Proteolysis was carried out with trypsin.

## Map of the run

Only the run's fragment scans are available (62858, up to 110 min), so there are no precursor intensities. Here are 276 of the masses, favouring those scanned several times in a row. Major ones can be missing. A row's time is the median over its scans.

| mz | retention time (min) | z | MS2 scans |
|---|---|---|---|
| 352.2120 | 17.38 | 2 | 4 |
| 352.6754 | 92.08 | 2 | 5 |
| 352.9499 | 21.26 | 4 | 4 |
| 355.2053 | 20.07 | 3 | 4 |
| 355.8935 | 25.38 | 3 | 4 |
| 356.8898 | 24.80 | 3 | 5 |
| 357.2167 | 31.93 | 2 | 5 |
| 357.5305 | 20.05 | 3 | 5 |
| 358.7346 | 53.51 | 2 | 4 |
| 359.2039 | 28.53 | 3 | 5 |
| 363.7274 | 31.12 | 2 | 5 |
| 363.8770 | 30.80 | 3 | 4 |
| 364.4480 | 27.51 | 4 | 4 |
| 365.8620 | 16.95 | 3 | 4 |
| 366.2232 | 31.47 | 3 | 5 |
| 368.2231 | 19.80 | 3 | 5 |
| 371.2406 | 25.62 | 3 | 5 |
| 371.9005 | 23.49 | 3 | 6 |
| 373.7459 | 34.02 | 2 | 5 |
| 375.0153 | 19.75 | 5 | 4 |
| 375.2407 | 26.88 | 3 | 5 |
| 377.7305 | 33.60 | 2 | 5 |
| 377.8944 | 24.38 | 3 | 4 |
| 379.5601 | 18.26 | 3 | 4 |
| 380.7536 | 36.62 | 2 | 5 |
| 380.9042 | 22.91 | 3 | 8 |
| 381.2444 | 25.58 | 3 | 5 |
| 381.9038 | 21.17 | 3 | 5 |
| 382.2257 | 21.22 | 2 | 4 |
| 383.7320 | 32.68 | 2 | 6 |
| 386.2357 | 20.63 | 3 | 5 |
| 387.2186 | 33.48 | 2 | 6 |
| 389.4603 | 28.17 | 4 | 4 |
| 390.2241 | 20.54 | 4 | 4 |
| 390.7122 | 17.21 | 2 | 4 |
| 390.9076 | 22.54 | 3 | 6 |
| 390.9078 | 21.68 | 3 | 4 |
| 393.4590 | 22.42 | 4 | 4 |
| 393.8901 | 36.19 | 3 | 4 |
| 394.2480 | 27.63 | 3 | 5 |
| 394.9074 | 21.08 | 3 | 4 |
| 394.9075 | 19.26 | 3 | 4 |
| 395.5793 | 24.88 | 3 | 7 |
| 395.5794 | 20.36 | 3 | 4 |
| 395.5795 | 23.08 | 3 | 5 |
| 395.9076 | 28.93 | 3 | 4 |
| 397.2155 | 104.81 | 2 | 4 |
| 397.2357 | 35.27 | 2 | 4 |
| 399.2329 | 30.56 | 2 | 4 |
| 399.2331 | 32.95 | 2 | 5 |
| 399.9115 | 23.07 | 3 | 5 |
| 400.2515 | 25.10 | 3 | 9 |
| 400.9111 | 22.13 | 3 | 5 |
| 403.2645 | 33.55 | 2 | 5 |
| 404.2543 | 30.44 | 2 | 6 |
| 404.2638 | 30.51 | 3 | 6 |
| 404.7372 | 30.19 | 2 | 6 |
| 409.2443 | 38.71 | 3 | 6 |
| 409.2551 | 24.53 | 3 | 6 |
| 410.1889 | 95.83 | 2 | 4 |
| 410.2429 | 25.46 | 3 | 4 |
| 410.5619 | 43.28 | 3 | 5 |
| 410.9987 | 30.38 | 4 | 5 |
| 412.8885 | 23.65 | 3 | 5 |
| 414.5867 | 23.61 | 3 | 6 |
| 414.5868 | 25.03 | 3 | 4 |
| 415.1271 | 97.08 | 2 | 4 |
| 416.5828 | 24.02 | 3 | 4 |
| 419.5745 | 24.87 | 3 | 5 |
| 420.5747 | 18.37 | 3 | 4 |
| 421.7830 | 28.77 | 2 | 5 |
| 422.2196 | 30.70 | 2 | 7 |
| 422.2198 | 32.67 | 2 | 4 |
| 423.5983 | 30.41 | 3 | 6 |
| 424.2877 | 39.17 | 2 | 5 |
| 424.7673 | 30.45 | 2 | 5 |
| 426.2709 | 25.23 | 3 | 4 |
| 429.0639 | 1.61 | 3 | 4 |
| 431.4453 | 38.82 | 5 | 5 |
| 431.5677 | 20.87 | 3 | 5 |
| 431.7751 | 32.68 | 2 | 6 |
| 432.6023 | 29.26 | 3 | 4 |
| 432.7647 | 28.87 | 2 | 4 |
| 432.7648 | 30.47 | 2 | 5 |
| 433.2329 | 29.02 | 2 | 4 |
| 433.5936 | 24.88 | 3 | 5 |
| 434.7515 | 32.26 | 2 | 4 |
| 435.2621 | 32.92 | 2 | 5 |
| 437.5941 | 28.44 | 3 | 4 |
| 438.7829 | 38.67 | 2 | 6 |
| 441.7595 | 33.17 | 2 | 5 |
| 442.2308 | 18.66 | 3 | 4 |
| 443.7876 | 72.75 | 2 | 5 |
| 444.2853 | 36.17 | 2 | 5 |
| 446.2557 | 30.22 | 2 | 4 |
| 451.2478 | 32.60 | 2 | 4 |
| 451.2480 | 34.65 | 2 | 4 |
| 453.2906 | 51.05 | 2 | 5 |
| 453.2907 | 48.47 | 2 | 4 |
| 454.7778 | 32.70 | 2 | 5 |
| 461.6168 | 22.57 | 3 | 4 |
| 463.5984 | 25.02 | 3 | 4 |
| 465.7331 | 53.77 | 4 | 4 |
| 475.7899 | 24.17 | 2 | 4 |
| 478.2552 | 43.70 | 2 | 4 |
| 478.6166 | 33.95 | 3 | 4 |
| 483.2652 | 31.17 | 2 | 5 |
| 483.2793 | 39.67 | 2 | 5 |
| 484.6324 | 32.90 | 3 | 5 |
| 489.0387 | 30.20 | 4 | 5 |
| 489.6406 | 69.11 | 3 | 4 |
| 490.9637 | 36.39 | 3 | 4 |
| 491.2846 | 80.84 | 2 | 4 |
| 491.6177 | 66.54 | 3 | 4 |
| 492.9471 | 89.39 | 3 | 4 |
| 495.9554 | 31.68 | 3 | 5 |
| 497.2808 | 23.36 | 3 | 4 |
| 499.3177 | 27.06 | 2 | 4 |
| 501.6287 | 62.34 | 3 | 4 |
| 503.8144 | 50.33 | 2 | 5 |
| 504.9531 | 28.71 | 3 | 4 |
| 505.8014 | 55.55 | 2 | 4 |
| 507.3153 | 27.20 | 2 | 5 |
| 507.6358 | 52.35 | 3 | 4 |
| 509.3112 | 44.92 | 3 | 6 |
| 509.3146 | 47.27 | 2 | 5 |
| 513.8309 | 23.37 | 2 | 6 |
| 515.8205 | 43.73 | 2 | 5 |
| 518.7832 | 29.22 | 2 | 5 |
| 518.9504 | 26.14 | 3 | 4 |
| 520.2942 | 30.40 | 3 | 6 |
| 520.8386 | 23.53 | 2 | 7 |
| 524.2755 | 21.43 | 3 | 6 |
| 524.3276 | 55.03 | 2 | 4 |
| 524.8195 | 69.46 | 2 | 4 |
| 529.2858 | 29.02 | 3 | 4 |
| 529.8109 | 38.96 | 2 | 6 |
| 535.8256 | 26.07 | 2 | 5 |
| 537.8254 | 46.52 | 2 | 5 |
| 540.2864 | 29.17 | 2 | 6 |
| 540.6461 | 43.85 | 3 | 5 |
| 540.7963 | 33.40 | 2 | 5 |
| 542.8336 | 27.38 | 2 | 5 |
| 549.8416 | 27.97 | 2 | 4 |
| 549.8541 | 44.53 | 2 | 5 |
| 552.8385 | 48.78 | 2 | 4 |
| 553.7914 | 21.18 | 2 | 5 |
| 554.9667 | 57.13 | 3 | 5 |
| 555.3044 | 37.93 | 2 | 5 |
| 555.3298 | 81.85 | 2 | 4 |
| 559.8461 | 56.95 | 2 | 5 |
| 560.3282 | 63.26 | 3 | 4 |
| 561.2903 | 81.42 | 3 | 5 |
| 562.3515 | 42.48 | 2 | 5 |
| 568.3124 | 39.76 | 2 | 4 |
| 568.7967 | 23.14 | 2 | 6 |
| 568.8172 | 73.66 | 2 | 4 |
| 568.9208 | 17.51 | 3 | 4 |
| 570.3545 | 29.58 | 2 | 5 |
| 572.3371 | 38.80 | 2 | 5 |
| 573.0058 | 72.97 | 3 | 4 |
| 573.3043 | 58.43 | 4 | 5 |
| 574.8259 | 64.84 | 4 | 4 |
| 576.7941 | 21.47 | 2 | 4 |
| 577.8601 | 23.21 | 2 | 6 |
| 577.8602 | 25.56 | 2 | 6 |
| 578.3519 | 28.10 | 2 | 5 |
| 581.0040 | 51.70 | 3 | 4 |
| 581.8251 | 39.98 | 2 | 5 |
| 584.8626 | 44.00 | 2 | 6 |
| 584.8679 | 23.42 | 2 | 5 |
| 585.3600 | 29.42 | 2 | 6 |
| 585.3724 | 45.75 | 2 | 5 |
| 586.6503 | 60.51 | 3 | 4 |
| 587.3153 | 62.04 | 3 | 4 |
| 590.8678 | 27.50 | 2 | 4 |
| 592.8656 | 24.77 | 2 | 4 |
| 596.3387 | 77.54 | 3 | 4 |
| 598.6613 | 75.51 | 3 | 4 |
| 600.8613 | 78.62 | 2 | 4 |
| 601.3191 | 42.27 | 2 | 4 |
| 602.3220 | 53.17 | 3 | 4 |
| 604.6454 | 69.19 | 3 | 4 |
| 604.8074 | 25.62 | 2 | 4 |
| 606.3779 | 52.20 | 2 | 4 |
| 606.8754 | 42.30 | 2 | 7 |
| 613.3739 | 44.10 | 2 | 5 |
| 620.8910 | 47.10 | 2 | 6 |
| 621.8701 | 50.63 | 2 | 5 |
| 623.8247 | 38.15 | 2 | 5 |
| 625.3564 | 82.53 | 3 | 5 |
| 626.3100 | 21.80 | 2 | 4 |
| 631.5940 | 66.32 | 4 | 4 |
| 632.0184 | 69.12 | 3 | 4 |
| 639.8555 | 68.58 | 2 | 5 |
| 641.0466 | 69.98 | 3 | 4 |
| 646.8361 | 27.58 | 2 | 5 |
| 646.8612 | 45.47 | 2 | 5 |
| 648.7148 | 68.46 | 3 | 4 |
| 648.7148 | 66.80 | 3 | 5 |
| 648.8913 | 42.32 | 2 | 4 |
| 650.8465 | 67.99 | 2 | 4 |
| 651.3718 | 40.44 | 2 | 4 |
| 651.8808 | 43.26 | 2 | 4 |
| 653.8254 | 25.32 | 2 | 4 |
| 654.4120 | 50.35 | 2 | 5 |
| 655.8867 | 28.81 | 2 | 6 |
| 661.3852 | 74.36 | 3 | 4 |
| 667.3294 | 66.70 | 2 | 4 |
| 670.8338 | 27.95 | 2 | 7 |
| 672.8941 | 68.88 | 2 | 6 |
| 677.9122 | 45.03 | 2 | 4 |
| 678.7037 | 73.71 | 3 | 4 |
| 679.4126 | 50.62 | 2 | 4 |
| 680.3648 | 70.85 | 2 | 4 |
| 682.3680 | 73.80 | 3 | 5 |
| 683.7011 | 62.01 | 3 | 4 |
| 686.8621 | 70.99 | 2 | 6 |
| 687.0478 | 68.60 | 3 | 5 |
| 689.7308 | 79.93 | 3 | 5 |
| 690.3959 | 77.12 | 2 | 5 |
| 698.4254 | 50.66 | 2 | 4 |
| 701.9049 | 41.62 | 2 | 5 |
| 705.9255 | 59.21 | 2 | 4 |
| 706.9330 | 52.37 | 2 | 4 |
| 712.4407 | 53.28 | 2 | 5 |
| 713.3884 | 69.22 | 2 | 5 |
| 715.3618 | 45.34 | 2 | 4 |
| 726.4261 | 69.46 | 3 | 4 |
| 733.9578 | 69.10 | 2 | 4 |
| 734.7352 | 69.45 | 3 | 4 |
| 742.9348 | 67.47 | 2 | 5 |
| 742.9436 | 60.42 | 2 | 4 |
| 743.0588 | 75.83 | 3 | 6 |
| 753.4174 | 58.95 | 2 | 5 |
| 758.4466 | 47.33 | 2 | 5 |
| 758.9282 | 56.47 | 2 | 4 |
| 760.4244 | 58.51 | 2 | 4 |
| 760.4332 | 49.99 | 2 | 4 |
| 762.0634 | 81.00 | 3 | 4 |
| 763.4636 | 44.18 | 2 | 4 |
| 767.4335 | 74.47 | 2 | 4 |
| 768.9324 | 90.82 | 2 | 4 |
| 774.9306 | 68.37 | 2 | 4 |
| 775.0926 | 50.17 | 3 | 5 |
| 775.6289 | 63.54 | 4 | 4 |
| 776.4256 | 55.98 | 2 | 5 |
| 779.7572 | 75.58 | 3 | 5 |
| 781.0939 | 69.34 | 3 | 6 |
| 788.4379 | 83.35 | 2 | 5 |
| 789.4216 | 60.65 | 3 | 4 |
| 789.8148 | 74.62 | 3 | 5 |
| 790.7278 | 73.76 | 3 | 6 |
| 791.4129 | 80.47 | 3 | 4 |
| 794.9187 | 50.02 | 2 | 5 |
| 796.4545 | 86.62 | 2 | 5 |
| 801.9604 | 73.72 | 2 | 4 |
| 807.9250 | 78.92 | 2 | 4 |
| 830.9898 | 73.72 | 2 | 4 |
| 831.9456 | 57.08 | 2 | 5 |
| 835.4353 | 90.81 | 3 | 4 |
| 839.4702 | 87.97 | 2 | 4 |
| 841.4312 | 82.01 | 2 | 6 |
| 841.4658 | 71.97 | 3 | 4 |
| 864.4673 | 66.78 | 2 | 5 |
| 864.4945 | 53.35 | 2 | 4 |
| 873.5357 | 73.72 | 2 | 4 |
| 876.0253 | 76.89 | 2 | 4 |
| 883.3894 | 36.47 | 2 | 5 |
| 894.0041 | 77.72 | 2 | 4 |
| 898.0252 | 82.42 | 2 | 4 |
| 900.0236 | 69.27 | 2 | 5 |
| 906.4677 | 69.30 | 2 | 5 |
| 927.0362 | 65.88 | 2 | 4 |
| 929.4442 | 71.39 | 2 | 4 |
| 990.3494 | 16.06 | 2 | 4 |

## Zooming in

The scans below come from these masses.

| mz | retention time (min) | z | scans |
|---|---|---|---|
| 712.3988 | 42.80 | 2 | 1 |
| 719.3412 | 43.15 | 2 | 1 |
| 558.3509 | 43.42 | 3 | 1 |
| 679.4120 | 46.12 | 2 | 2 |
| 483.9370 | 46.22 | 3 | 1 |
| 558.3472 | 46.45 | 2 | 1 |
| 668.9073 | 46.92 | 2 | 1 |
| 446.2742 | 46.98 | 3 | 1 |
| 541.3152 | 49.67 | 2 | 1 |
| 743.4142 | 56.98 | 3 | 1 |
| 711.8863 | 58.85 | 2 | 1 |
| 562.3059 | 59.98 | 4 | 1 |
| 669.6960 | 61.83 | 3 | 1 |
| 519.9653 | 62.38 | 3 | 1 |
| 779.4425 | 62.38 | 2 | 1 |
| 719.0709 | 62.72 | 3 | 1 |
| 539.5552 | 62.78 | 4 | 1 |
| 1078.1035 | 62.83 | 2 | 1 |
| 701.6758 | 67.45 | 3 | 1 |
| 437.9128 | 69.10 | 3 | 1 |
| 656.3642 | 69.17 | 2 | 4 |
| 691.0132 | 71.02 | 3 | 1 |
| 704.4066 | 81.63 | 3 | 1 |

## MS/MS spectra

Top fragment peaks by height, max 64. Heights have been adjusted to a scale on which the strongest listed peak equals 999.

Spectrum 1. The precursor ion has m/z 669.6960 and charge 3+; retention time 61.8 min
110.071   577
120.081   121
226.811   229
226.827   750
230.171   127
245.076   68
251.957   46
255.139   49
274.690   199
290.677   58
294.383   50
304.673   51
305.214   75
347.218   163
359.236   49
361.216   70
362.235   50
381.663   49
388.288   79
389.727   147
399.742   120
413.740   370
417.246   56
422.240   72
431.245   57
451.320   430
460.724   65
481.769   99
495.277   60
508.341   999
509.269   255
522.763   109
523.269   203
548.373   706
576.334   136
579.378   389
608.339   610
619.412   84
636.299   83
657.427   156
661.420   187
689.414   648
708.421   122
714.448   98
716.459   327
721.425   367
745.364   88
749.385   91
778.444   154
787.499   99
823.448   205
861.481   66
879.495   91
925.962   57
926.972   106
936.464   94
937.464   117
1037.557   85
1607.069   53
Plausible peptides: {"(+304.21)-GM(+15.99)VIGTTGFDEAGK(+304.21)": 0.99}
Identified fragments:
120.08	Imm-F
305.21	cleaved tag
362.24	b1
451.32	y1
508.34	y2
509.27	b2
579.38	y3
608.34	b3
657.43	b4-CH4SO
708.42	y4
714.45	b5-CH4SO
721.43	b4
778.44	b5
823.45	y5
861.48	b6-H2O
879.50	b6
1037.56	b8

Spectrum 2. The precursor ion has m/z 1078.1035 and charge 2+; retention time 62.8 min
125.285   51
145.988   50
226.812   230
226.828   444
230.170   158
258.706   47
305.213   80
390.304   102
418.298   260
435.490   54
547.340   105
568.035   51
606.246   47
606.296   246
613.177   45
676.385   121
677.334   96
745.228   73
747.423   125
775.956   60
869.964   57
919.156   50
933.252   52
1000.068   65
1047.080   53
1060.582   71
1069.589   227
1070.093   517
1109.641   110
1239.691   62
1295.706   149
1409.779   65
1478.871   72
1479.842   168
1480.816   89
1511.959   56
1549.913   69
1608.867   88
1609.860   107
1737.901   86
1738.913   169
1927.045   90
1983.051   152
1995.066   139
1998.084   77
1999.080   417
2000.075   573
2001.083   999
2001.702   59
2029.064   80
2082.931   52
Plausible peptides: {"(+304.21)-IEEALGEK(+304.21)APYNGR": 0.99}
Identified fragments:
305.21	cleaved tag
390.30	a1
418.30	b1
547.34	b2
606.30	y5
676.39	b3
677.33	y6
747.42	b4
1069.59	precursor-NH3++
1070.09	precursor-NH3++ iso1
1109.64	y7
1295.71	y9
1478.87	b8
1479.84	y11
1549.91	b9
1608.87	y12
1609.86	y12 iso1
1737.90	y13
1738.91	y13 iso1

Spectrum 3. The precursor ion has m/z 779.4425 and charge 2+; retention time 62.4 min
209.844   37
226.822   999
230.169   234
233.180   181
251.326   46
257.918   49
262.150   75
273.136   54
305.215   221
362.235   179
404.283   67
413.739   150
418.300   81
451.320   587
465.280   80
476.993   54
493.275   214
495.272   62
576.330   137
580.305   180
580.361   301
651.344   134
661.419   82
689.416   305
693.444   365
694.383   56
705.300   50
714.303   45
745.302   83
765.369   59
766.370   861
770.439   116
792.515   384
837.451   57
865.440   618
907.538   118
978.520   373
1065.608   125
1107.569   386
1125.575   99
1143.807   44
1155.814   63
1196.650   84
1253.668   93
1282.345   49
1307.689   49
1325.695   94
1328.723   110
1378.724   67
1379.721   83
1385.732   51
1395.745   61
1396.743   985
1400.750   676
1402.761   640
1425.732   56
Plausible peptides: {"(+304.21)-GMSADVLEK(+304.21)": 0.99}
Identified fragments:
305.22	cleaved tag
362.24	b1
451.32	y1
465.28	a2
493.28	b2
580.31	b3
580.36	y2
651.34	b4
693.44	y3
766.37	b5
770.44	precursor-H2O++
792.52	y4
865.44	b6
907.54	y5
978.52	b7
1065.61	y7
1107.57	b8
1196.65	y8

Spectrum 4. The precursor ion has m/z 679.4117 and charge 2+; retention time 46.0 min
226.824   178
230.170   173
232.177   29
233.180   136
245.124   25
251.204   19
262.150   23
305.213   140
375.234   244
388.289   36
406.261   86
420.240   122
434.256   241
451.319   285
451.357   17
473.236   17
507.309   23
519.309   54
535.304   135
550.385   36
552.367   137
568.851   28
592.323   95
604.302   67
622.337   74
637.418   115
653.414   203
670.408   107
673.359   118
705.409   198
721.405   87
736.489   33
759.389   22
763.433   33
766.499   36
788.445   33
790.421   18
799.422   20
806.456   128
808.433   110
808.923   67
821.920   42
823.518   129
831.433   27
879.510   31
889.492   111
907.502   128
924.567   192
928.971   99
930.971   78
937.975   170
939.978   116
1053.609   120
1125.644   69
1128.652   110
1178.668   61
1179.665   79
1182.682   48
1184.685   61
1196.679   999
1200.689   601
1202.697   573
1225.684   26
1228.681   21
Plausible peptides: {"(+304.21)-ETGLTTK(+304.21)": 0.99}
Identified fragments:
305.21	cleaved tag
406.26	a1
434.26	b1
451.32	y1
507.31	a2
535.30	b2
552.37	y2
592.32	b3
653.41	y3
670.41	precursor-H2O++
705.41	b4
766.50	y4
788.45	b5-H2O
806.46	b5
823.52	y5
879.51	a6
889.49	b6-H2O
907.50	b6
924.57	y6

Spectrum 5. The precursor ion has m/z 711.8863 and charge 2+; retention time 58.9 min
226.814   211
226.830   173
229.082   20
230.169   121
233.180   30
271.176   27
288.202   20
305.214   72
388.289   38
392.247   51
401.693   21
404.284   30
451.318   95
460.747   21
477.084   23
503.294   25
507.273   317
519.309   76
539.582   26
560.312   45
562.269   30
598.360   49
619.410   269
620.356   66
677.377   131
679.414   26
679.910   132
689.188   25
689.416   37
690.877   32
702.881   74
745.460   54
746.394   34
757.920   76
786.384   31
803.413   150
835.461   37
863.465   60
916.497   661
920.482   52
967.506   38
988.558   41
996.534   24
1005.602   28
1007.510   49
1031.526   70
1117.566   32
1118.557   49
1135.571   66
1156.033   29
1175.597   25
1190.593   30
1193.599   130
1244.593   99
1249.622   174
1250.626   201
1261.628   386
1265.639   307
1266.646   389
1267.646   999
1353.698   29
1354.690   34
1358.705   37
Plausible peptides: {"(+304.21)-SDIGWGSQIR": 0.99}
Identified fragments:
271.18	y2-NH3
288.20	y2
305.21	cleaved tag
392.25	b1
503.29	y4
507.27	b2
560.31	y5
620.36	b3
677.38	b4
702.88	precursor-H2O++
746.39	y6
786.38	y7-NH3
803.41	y7
835.46	a5
863.47	b5
916.50	y8
920.48	b6
1007.51	b7
1031.53	y9
1117.57	b8-H2O
1135.57	b8

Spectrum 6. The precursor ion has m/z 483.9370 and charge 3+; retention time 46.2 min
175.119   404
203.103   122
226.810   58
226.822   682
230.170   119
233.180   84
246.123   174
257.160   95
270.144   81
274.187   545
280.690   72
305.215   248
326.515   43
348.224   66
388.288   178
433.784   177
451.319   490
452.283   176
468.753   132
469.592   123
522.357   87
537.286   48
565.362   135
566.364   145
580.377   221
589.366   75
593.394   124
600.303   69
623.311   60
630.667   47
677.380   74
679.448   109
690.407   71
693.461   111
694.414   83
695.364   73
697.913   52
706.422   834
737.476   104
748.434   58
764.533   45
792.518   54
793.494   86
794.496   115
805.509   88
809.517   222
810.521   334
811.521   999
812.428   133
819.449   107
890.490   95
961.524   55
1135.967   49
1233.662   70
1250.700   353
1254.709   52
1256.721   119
Plausible peptides: unidentified

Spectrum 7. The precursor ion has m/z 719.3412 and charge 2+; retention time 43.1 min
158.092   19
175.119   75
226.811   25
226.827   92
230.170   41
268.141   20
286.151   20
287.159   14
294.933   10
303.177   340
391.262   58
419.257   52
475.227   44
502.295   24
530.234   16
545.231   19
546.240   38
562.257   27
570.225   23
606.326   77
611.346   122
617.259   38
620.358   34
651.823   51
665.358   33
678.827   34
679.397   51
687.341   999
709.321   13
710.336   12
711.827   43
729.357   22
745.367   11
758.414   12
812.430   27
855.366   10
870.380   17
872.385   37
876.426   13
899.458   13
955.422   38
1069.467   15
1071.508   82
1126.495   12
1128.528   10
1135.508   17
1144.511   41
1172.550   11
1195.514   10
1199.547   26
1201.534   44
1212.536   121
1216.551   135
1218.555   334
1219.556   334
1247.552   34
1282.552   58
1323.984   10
Plausible peptides: {"(+304.21)-NM(+15.99)YFSGDGAR": 0.99}
Identified fragments:
158.09	y1-NH3
175.12	y1
286.15	y3-NH3
303.18	y3
391.26	a1
419.26	b1
475.23	y5
502.30	b2-CH4SO
545.23	y6-NH3
562.26	y6
665.36	b3-CH4SO
687.34	precursor-CH4SO++
709.32	y7
710.34	precursor-H2O++
729.36	b3
812.43	b4-CH4SO
855.37	y8-NH3
872.39	y8
876.43	b4
899.46	b5-CH4SO
955.42	y9-CH4SO
1071.51	b7-CH4SO
1128.53	b8-CH4SO
1135.51	b7

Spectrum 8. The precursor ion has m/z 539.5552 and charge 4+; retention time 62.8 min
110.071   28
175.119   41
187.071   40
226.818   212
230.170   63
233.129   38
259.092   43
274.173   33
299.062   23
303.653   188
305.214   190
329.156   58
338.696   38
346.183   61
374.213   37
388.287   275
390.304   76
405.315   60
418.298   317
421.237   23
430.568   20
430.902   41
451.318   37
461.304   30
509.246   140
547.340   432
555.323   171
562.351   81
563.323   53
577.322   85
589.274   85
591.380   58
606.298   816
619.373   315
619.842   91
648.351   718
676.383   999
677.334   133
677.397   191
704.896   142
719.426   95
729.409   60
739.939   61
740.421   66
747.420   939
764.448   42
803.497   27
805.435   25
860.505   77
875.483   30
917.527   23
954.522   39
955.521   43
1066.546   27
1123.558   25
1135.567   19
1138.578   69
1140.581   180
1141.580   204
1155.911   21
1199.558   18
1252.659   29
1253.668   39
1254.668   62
The same neutral mass as scan 2, in a different charge state and at about the same time. Shared peaks include that scan's b1, b2, b3, b4, y5 and y6.
Plausible peptides: {"(+304.21)-IEEALGEK(+304.21)APYNGR": 0.99}
Identified fragments:
175.12	y1
187.07	internal GE
259.09	internal EE
303.65	y5++
305.21	cleaved tag
329.16	y3-NH3
346.18	y3
390.30	a1
418.30	b1
509.25	y4
547.34	b2
555.32	y7++
562.35	internal EK(+304.21)
589.27	y5-NH3
606.30	y5
619.37	internal GEK(+304.21)
619.84	y8++
648.35	y9++
676.38	b3
677.33	y6
704.90	y10++
719.43	a4
729.41	b4-H2O
739.94	b8++
740.42	y11++
747.42	b4
860.51	b5
917.53	b6

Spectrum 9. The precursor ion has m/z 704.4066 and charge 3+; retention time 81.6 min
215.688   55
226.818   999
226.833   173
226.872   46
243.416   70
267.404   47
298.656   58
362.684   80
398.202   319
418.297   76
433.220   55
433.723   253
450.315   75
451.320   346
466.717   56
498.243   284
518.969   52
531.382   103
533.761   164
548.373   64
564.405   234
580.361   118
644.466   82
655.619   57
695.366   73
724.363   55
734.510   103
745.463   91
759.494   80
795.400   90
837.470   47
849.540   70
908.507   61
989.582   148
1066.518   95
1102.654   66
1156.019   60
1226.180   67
Plausible peptides: {"(+304.21)-ILLDTELTAEQEK(+304.21)": 0.99}
Identified fragments:
418.30	b1
451.32	y1
531.38	b2
580.36	y2
644.47	b3
759.49	b4
837.47	y4
908.51	y5
989.58	b6
1102.65	b7
Looks chimeric with: (+304.21)-SGM(+15.99)QAAEAVVDGLIK(+304.21), charge 3, m/z 705.06; its peaks: y2 564.41, b4 724.36, y4 734.51, b5 795.40, y5 849.54, b8 1066.52

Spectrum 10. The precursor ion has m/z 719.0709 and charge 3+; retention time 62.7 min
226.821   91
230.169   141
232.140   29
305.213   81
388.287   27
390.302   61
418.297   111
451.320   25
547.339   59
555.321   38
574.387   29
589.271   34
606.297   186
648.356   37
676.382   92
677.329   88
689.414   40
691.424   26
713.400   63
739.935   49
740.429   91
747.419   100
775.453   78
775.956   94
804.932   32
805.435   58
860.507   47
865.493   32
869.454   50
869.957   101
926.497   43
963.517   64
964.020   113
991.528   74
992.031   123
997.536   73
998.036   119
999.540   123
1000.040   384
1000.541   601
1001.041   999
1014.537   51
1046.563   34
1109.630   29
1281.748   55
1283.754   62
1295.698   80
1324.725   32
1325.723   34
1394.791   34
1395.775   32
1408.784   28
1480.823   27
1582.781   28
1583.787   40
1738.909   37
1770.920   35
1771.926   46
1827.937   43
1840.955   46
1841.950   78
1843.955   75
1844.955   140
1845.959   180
Same neutral mass as scan 8, in a different charge state and at about the same time. The peaks in common include scan 8's b3, b4, b5, b8++, y5, y6, y7++ and y9++.
Plausible peptides: {"(+304.21)-IEEALGEK(+304.21)APYNGR": 0.99}
Identified fragments:
232.14	y2
305.21	cleaved tag
390.30	a1
418.30	b1
547.34	b2
555.32	y7++
589.27	y5-NH3
606.30	y5
648.36	y9++
676.38	b3
677.33	y6
713.40	precursor-NH3+++
739.94	b8++
747.42	b4
775.45	b9++
775.96	b9++ iso1
804.93	y12++
805.44	y12++ iso1
860.51	b5
869.45	y13++
869.96	y13++ iso1
1046.56	b7
1109.63	y7
1295.70	y9
1408.78	y10

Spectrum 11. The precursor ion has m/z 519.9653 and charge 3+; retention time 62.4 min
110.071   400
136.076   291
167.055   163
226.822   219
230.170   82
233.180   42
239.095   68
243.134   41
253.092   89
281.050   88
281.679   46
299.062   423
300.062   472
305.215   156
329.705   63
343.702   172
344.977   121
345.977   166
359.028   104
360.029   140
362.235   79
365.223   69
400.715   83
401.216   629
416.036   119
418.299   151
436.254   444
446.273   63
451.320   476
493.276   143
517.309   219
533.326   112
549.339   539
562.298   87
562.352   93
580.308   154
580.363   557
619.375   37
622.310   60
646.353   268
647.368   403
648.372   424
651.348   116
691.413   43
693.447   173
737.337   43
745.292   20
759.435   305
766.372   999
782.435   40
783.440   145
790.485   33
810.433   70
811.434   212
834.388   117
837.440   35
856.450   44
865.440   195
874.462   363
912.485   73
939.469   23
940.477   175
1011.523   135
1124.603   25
Same neutral mass as scan 3, at another charge and at about the same time. The peaks in common include that scan's b2, b3, b4, b5, b6, y1, y2 and y3.
Plausible peptides: {"(+304.21)-GMSADVLEK(+304.21)": 0.99}
Identified fragments:
281.68	y2-H2O++
305.22	cleaved tag
362.24	b1
451.32	y1
493.28	b2
562.30	b3-H2O
562.35	y2-H2O
580.31	b3
580.36	y2
651.35	b4
693.45	y3
766.37	b5
837.44	a6
865.44	b6
Looks chimeric with: (+304.21)-MIHDLEATGIR, charge 3, m/z 520.62; its peaks: y4 446.27, y5 517.31, b2 549.34, y6 646.35, y7 759.44, y8 874.46, y9 1011.52, y10 1124.60

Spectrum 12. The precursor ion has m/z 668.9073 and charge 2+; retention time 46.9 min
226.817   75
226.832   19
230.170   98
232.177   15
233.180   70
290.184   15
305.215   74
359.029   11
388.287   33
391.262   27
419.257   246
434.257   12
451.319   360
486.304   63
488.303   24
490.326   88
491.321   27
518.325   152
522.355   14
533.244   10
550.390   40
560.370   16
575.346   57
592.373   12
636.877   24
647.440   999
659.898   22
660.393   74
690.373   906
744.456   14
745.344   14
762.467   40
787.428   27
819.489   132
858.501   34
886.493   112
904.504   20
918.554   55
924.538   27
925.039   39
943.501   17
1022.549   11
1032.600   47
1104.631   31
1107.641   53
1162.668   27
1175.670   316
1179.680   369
Plausible peptides: {"(+304.21)-NVGDPVK(+304.21)": 0.99}
Identified fragments:
305.22	cleaved tag
391.26	a1
419.26	b1
451.32	y1
490.33	a2
518.33	b2
550.39	y2
575.35	b3
647.44	y3
659.90	precursor-H2O++
660.39	precursor-NH3++
690.37	b4
744.46	y4-H2O
762.47	y4
787.43	b5
819.49	y5
858.50	a6
886.49	b6
918.55	y6

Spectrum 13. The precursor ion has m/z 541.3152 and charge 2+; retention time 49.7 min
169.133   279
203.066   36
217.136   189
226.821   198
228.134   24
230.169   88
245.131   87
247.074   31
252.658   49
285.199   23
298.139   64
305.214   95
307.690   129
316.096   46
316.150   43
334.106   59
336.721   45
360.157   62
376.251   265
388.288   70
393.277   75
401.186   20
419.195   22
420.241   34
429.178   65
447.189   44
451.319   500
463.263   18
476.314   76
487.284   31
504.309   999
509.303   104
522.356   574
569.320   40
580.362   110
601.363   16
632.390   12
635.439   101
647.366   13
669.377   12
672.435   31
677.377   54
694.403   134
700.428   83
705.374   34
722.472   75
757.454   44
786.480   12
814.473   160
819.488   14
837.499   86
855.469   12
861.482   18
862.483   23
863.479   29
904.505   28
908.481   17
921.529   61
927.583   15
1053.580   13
Plausible peptides: {"LMDSIAK(+304.21)": 0.98}
Identified fragments:
217.14	a2
245.13	b2
298.14	internal DSI-H2O
305.21	cleaved tag
316.10	internal MDS-H2O
316.15	internal DSI
334.11	internal MDS
360.16	b3
419.20	a4
429.18	b4-H2O
447.19	b4
451.32	y1
522.36	y2
635.44	y3
722.47	y4
819.49	y5-H2O
837.50	y5

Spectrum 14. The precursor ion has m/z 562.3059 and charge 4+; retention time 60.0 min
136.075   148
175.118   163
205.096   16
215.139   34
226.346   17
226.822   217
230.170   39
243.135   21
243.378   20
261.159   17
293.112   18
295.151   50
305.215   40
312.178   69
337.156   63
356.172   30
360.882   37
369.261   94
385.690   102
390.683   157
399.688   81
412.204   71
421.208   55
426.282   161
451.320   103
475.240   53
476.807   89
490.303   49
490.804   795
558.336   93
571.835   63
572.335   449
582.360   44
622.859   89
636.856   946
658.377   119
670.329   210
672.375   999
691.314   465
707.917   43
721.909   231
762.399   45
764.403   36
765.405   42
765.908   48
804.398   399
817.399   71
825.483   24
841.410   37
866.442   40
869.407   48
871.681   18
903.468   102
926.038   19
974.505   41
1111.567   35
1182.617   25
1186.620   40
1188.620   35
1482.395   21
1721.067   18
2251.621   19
Plausible peptides: {"(+304.21)-K(+304.21)NEYEAVLESYHR": 0.99}
Identified fragments:
136.08	Imm-Y
175.12	y1
215.14	internal LE-CO
243.14	internal LE
293.11	internal EY
295.15	y2-NH3
305.22	cleaved tag
312.18	y2
337.16	y5-H2O++
369.26	b1++
426.28	b2++
475.24	y3
490.80	b3++
572.34	b4++
636.86	b5++
672.38	b6++
691.31	y5
721.91	b7++
804.40	y6
903.47	y7
974.51	y8

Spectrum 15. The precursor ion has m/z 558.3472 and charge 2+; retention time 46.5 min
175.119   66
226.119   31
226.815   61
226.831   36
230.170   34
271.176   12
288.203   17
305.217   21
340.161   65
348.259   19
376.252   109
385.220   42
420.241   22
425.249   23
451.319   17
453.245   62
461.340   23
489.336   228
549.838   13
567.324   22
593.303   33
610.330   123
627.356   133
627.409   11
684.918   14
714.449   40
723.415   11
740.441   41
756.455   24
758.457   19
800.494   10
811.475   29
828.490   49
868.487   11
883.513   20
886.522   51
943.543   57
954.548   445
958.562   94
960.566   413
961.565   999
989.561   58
Plausible peptides: {"(+304.21)-AIPGANIR": 0.85, "something else": 0.15}
Identified fragments:
175.12	y1
226.12	internal PGA
271.18	y2-NH3
288.20	y2
305.22	cleaved tag
340.16	internal PGAN
348.26	a1
376.25	b1
385.22	y3-NH3
453.25	internal PGANI
461.34	a2
489.34	b2
549.84	precursor-NH3++
610.33	y6-NH3
627.36	y6
714.45	b5
723.42	y7-NH3
740.44	y7
800.49	a6
828.49	b6

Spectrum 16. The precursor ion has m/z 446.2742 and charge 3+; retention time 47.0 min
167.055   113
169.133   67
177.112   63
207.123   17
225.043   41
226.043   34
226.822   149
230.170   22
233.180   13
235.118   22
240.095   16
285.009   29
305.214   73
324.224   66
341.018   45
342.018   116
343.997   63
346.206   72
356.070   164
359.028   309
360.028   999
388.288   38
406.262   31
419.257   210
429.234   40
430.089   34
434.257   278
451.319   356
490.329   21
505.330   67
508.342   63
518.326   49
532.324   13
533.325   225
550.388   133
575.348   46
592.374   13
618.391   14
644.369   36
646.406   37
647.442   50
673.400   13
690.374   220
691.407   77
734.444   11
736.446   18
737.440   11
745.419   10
The same neutral mass as scan 12, in a different charge state and at about the same time. Shared peaks include scan 12's b1, b2, b3, b4, y1, y2 and y3.
Plausible peptides: {"(+304.21)-NVGDPVK(+304.21)": 0.99}
Identified fragments:
305.21	cleaved tag
324.22	y3++
419.26	b1
451.32	y1
490.33	a2
518.33	b2
550.39	y2
575.35	b3
647.44	y3
690.37	b4

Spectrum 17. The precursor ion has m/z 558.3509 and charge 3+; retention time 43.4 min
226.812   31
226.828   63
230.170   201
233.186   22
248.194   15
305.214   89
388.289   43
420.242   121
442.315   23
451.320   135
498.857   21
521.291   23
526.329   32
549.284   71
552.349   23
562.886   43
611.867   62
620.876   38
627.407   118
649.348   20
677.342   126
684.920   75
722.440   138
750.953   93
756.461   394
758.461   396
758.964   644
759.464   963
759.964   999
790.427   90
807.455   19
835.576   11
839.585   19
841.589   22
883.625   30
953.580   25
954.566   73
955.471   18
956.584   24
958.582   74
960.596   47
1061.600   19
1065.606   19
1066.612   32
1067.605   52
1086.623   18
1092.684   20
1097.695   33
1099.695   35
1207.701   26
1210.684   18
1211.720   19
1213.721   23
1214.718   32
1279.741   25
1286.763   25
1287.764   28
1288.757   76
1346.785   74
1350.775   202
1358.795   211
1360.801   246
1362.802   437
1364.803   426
Plausible peptides: {"(+304.21)-N(+0.98)EAGLK(+304.21)K(+304.21)": 0.70, "something else": 0.30}
Identified fragments:
305.21	cleaved tag
420.24	b1
442.32	y2++
451.32	y1
498.86	y3++
521.29	a2
549.28	b2
552.35	precursor-H2O+++
562.89	y5++
611.87	b6++
627.41	y6++
649.35	a4
677.34	b4
790.43	b5
883.63	y2

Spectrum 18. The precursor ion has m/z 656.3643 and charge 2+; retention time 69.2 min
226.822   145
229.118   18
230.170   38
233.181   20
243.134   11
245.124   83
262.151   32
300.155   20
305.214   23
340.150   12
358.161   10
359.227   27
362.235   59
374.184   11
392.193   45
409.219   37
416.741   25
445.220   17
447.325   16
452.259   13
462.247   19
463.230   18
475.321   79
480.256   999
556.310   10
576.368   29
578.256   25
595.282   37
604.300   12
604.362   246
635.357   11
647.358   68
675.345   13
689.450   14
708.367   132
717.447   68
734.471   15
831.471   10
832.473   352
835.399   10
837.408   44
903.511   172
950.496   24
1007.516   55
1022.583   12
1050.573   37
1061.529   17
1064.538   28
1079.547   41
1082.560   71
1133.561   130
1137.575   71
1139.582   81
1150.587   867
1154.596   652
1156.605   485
Plausible peptides: {"(+304.21)-GLEIDAFSR": 0.99}
Identified fragments:
229.12	internal ID
243.13	internal LE
245.12	y2-NH3
262.15	y2
300.16	internal IDA
305.21	cleaved tag
340.15	internal EID-H2O
358.16	internal EID
362.24	b1
392.19	y3-NH3
409.22	y3
447.33	a2
462.25	y4-H2O
463.23	y4-NH3
475.32	b2
480.26	y4
576.37	a3
578.26	y5-NH3
595.28	y5
604.36	b3
647.36	precursor-H2O++
689.45	a4
708.37	y6
717.45	b4
832.47	b5
837.41	y7
903.51	b6
950.50	y8
1022.58	a7
1050.57	b7

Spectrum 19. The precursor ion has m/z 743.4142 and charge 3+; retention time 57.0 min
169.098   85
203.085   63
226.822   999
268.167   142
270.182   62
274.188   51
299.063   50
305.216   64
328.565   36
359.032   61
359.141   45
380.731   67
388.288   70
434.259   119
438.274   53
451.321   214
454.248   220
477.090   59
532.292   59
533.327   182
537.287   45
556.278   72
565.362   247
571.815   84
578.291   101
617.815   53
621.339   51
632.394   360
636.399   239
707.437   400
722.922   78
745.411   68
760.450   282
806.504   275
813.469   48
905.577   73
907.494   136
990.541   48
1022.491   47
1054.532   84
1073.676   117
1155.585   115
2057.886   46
Plausible peptides: {"(+304.21)-EVVQM(+15.99)M(+15.99)TPAVVAANK(+304.21)": 0.99}
Identified fragments:
169.10	internal PA
268.17	internal PAV
270.18	internal AVV
305.22	cleaved tag
434.26	b1
438.27	internal PAVVA
451.32	y1
533.33	b2
565.36	y2
632.39	b3
636.40	y3
707.44	y4
760.45	b4
806.50	y5
905.58	y6
907.49	b5
1054.53	b6
1073.68	y8
1155.59	b7

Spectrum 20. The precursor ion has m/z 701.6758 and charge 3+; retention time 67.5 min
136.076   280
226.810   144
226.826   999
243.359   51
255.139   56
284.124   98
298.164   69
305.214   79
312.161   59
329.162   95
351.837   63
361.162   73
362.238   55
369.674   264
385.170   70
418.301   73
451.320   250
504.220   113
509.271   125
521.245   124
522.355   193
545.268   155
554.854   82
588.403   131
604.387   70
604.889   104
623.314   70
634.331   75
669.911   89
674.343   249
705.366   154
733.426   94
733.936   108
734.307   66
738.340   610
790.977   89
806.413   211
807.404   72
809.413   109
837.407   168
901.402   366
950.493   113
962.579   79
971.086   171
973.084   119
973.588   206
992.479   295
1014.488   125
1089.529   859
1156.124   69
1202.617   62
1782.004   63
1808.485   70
Plausible peptides: {"(+304.21)-GM(+15.99)NDYLPGETAIW(+31.99)QR": 0.85, "something else": 0.15}
Identified fragments:
136.08	Imm-Y
284.12	internal PGE
305.21	cleaved tag
362.24	b1
385.17	internal PGET
504.22	y3-NH3
509.27	b2
521.25	y3
545.27	y9++
623.31	b3
634.33	y4
674.34	y11-H2O++
705.37	y5
738.34	b4
806.41	y6
837.41	b5-CH4SO
901.40	b5
950.49	b6-CH4SO
992.48	y8
1014.49	b6
1089.53	y9
1202.62	y10

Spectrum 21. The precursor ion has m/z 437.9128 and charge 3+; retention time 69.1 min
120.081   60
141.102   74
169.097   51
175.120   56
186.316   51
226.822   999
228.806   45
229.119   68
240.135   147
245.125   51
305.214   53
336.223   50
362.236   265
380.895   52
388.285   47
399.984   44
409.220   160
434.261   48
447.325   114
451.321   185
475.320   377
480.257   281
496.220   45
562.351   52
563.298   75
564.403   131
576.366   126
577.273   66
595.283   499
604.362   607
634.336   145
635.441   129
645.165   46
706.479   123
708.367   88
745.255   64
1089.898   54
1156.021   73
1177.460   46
Same neutral mass as scan 18, at another charge and at about the same time. Shared peaks include that scan's b1, b2, b3, y3, y4, y5 and y6.
Plausible peptides: {"(+304.21)-GLEIDAFSR": 0.99}
Identified fragments:
120.08	Imm-F
175.12	y1
229.12	internal ID
245.13	y2-NH3
305.21	cleaved tag
362.24	b1
409.22	y3
447.33	a2
475.32	b2
480.26	y4
576.37	a3
577.27	y5-H2O
595.28	y5
604.36	b3
708.37	y6

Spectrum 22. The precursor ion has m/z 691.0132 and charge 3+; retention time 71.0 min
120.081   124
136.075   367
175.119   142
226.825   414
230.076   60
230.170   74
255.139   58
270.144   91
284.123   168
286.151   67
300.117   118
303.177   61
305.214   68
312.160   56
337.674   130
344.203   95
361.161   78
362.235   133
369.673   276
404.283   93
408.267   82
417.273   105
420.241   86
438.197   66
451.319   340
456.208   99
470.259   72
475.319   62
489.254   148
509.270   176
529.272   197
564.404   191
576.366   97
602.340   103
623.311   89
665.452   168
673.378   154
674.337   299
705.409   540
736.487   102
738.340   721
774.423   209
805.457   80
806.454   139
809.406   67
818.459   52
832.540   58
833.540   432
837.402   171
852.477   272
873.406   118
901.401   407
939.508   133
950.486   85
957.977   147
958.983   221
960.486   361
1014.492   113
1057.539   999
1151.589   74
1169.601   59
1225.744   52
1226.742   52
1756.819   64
Compared with scan 20, this peptide measures about 31.99 Da lighter. Shared peaks include scan 20's b1, b2, b3, b4, b5 and b6. Moved by the same mass: that scan's y3 to 489.25, y4 to 602.34, y5 to 673.38, y6 to 774.42, y8 to 960.49.
Plausible peptides: {"(+304.21)-GM(+15.99)NDYLPGETAIWQR": 0.99}
Identified fragments:
136.08	Imm-Y
175.12	y1
230.08	internal ND
284.12	internal PGE
286.15	y2-NH3
303.18	y2
305.21	cleaved tag
362.24	b1
456.21	internal PGETA
489.25	y3
509.27	b2
529.27	y9++
602.34	y4
623.31	b3
673.38	y5
674.34	b4-CH4SO
738.34	b4
774.42	y6
837.40	b5-CH4SO
873.41	a5
901.40	b5
950.49	b6-CH4SO
960.49	y8
1014.49	b6
1057.54	y9
Looks chimeric with: (+304.21)-VATEFSETAPATLK(+304.21), charge 3, m/z 691.73; its peaks: y1 451.32, b2 475.32, y2 564.40, b3 576.37, y3 665.45, b4 705.41, y4 736.49, y5 833.54, b5 852.48, b6 939.51, b8 1169.60

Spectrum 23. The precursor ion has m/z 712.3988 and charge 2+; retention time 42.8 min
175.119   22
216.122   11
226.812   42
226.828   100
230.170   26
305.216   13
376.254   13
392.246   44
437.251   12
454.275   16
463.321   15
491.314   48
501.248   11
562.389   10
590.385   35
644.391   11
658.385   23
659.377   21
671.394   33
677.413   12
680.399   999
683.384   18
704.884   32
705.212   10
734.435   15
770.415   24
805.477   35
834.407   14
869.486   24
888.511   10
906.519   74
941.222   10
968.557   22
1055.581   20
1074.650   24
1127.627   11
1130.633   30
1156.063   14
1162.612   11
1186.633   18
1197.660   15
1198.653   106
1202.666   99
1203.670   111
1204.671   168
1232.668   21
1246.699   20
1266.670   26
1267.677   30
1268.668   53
Plausible peptides: {"(+304.21)-SVVSGATPVM(+15.99)R": 0.90}
Identified fragments:
175.12	y1
305.22	cleaved tag
392.25	b1
454.28	y4-CH4SO
463.32	a2
491.31	b2
501.25	y4-NH3
562.39	a3
590.39	b3
677.41	b4
680.40	precursor-CH4SO++
683.38	y7-CH4SO
734.44	b5
770.42	y8-CH4SO
805.48	b6
834.41	y8
869.49	y9-CH4SO
888.51	b7-H2O
906.52	b7
968.56	y10-CH4SO

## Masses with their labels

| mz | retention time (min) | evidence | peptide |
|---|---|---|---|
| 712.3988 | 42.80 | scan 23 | (+304.21)-SVVSGATPVM(+15.99)R |
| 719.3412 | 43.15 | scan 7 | (+304.21)-NM(+15.99)YFSGDGAR |
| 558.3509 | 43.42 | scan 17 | (+304.21)-N(+0.98)EAGLK(+304.21)K(+304.21) (uncertain) |
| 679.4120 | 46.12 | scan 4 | (+304.21)-ETGLTTK(+304.21) |
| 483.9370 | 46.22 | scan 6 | unlabelled |
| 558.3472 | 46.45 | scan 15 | (+304.21)-AIPGANIR |
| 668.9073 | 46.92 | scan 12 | (+304.21)-NVGDPVK(+304.21) |
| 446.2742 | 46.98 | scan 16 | (+304.21)-NVGDPVK(+304.21) |
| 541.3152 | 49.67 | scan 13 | LMDSIAK(+304.21) |
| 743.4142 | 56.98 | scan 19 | (+304.21)-EVVQM(+15.99)M(+15.99)TPAVVAANK(+304.21) |
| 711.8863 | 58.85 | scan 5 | (+304.21)-SDIGWGSQIR |
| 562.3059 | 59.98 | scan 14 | (+304.21)-K(+304.21)NEYEAVLESYHR |
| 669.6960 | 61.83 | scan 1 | (+304.21)-GM(+15.99)VIGTTGFDEAGK(+304.21) |
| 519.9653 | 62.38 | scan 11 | (+304.21)-GMSADVLEK(+304.21) |
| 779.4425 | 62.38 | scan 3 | (+304.21)-GMSADVLEK(+304.21) |
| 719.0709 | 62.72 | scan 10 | (+304.21)-IEEALGEK(+304.21)APYNGR |
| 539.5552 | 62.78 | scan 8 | (+304.21)-IEEALGEK(+304.21)APYNGR |
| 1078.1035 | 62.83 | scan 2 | (+304.21)-IEEALGEK(+304.21)APYNGR |
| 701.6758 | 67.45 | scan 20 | (+304.21)-GM(+15.99)NDYLPGETAIW(+31.99)QR |
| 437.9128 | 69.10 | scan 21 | (+304.21)-GLEIDAFSR |
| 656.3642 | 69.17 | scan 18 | (+304.21)-GLEIDAFSR |
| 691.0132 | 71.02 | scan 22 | (+304.21)-GM(+15.99)NDYLPGETAIWQR |
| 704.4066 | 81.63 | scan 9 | (+304.21)-ILLDTELTAEQEK(+304.21) |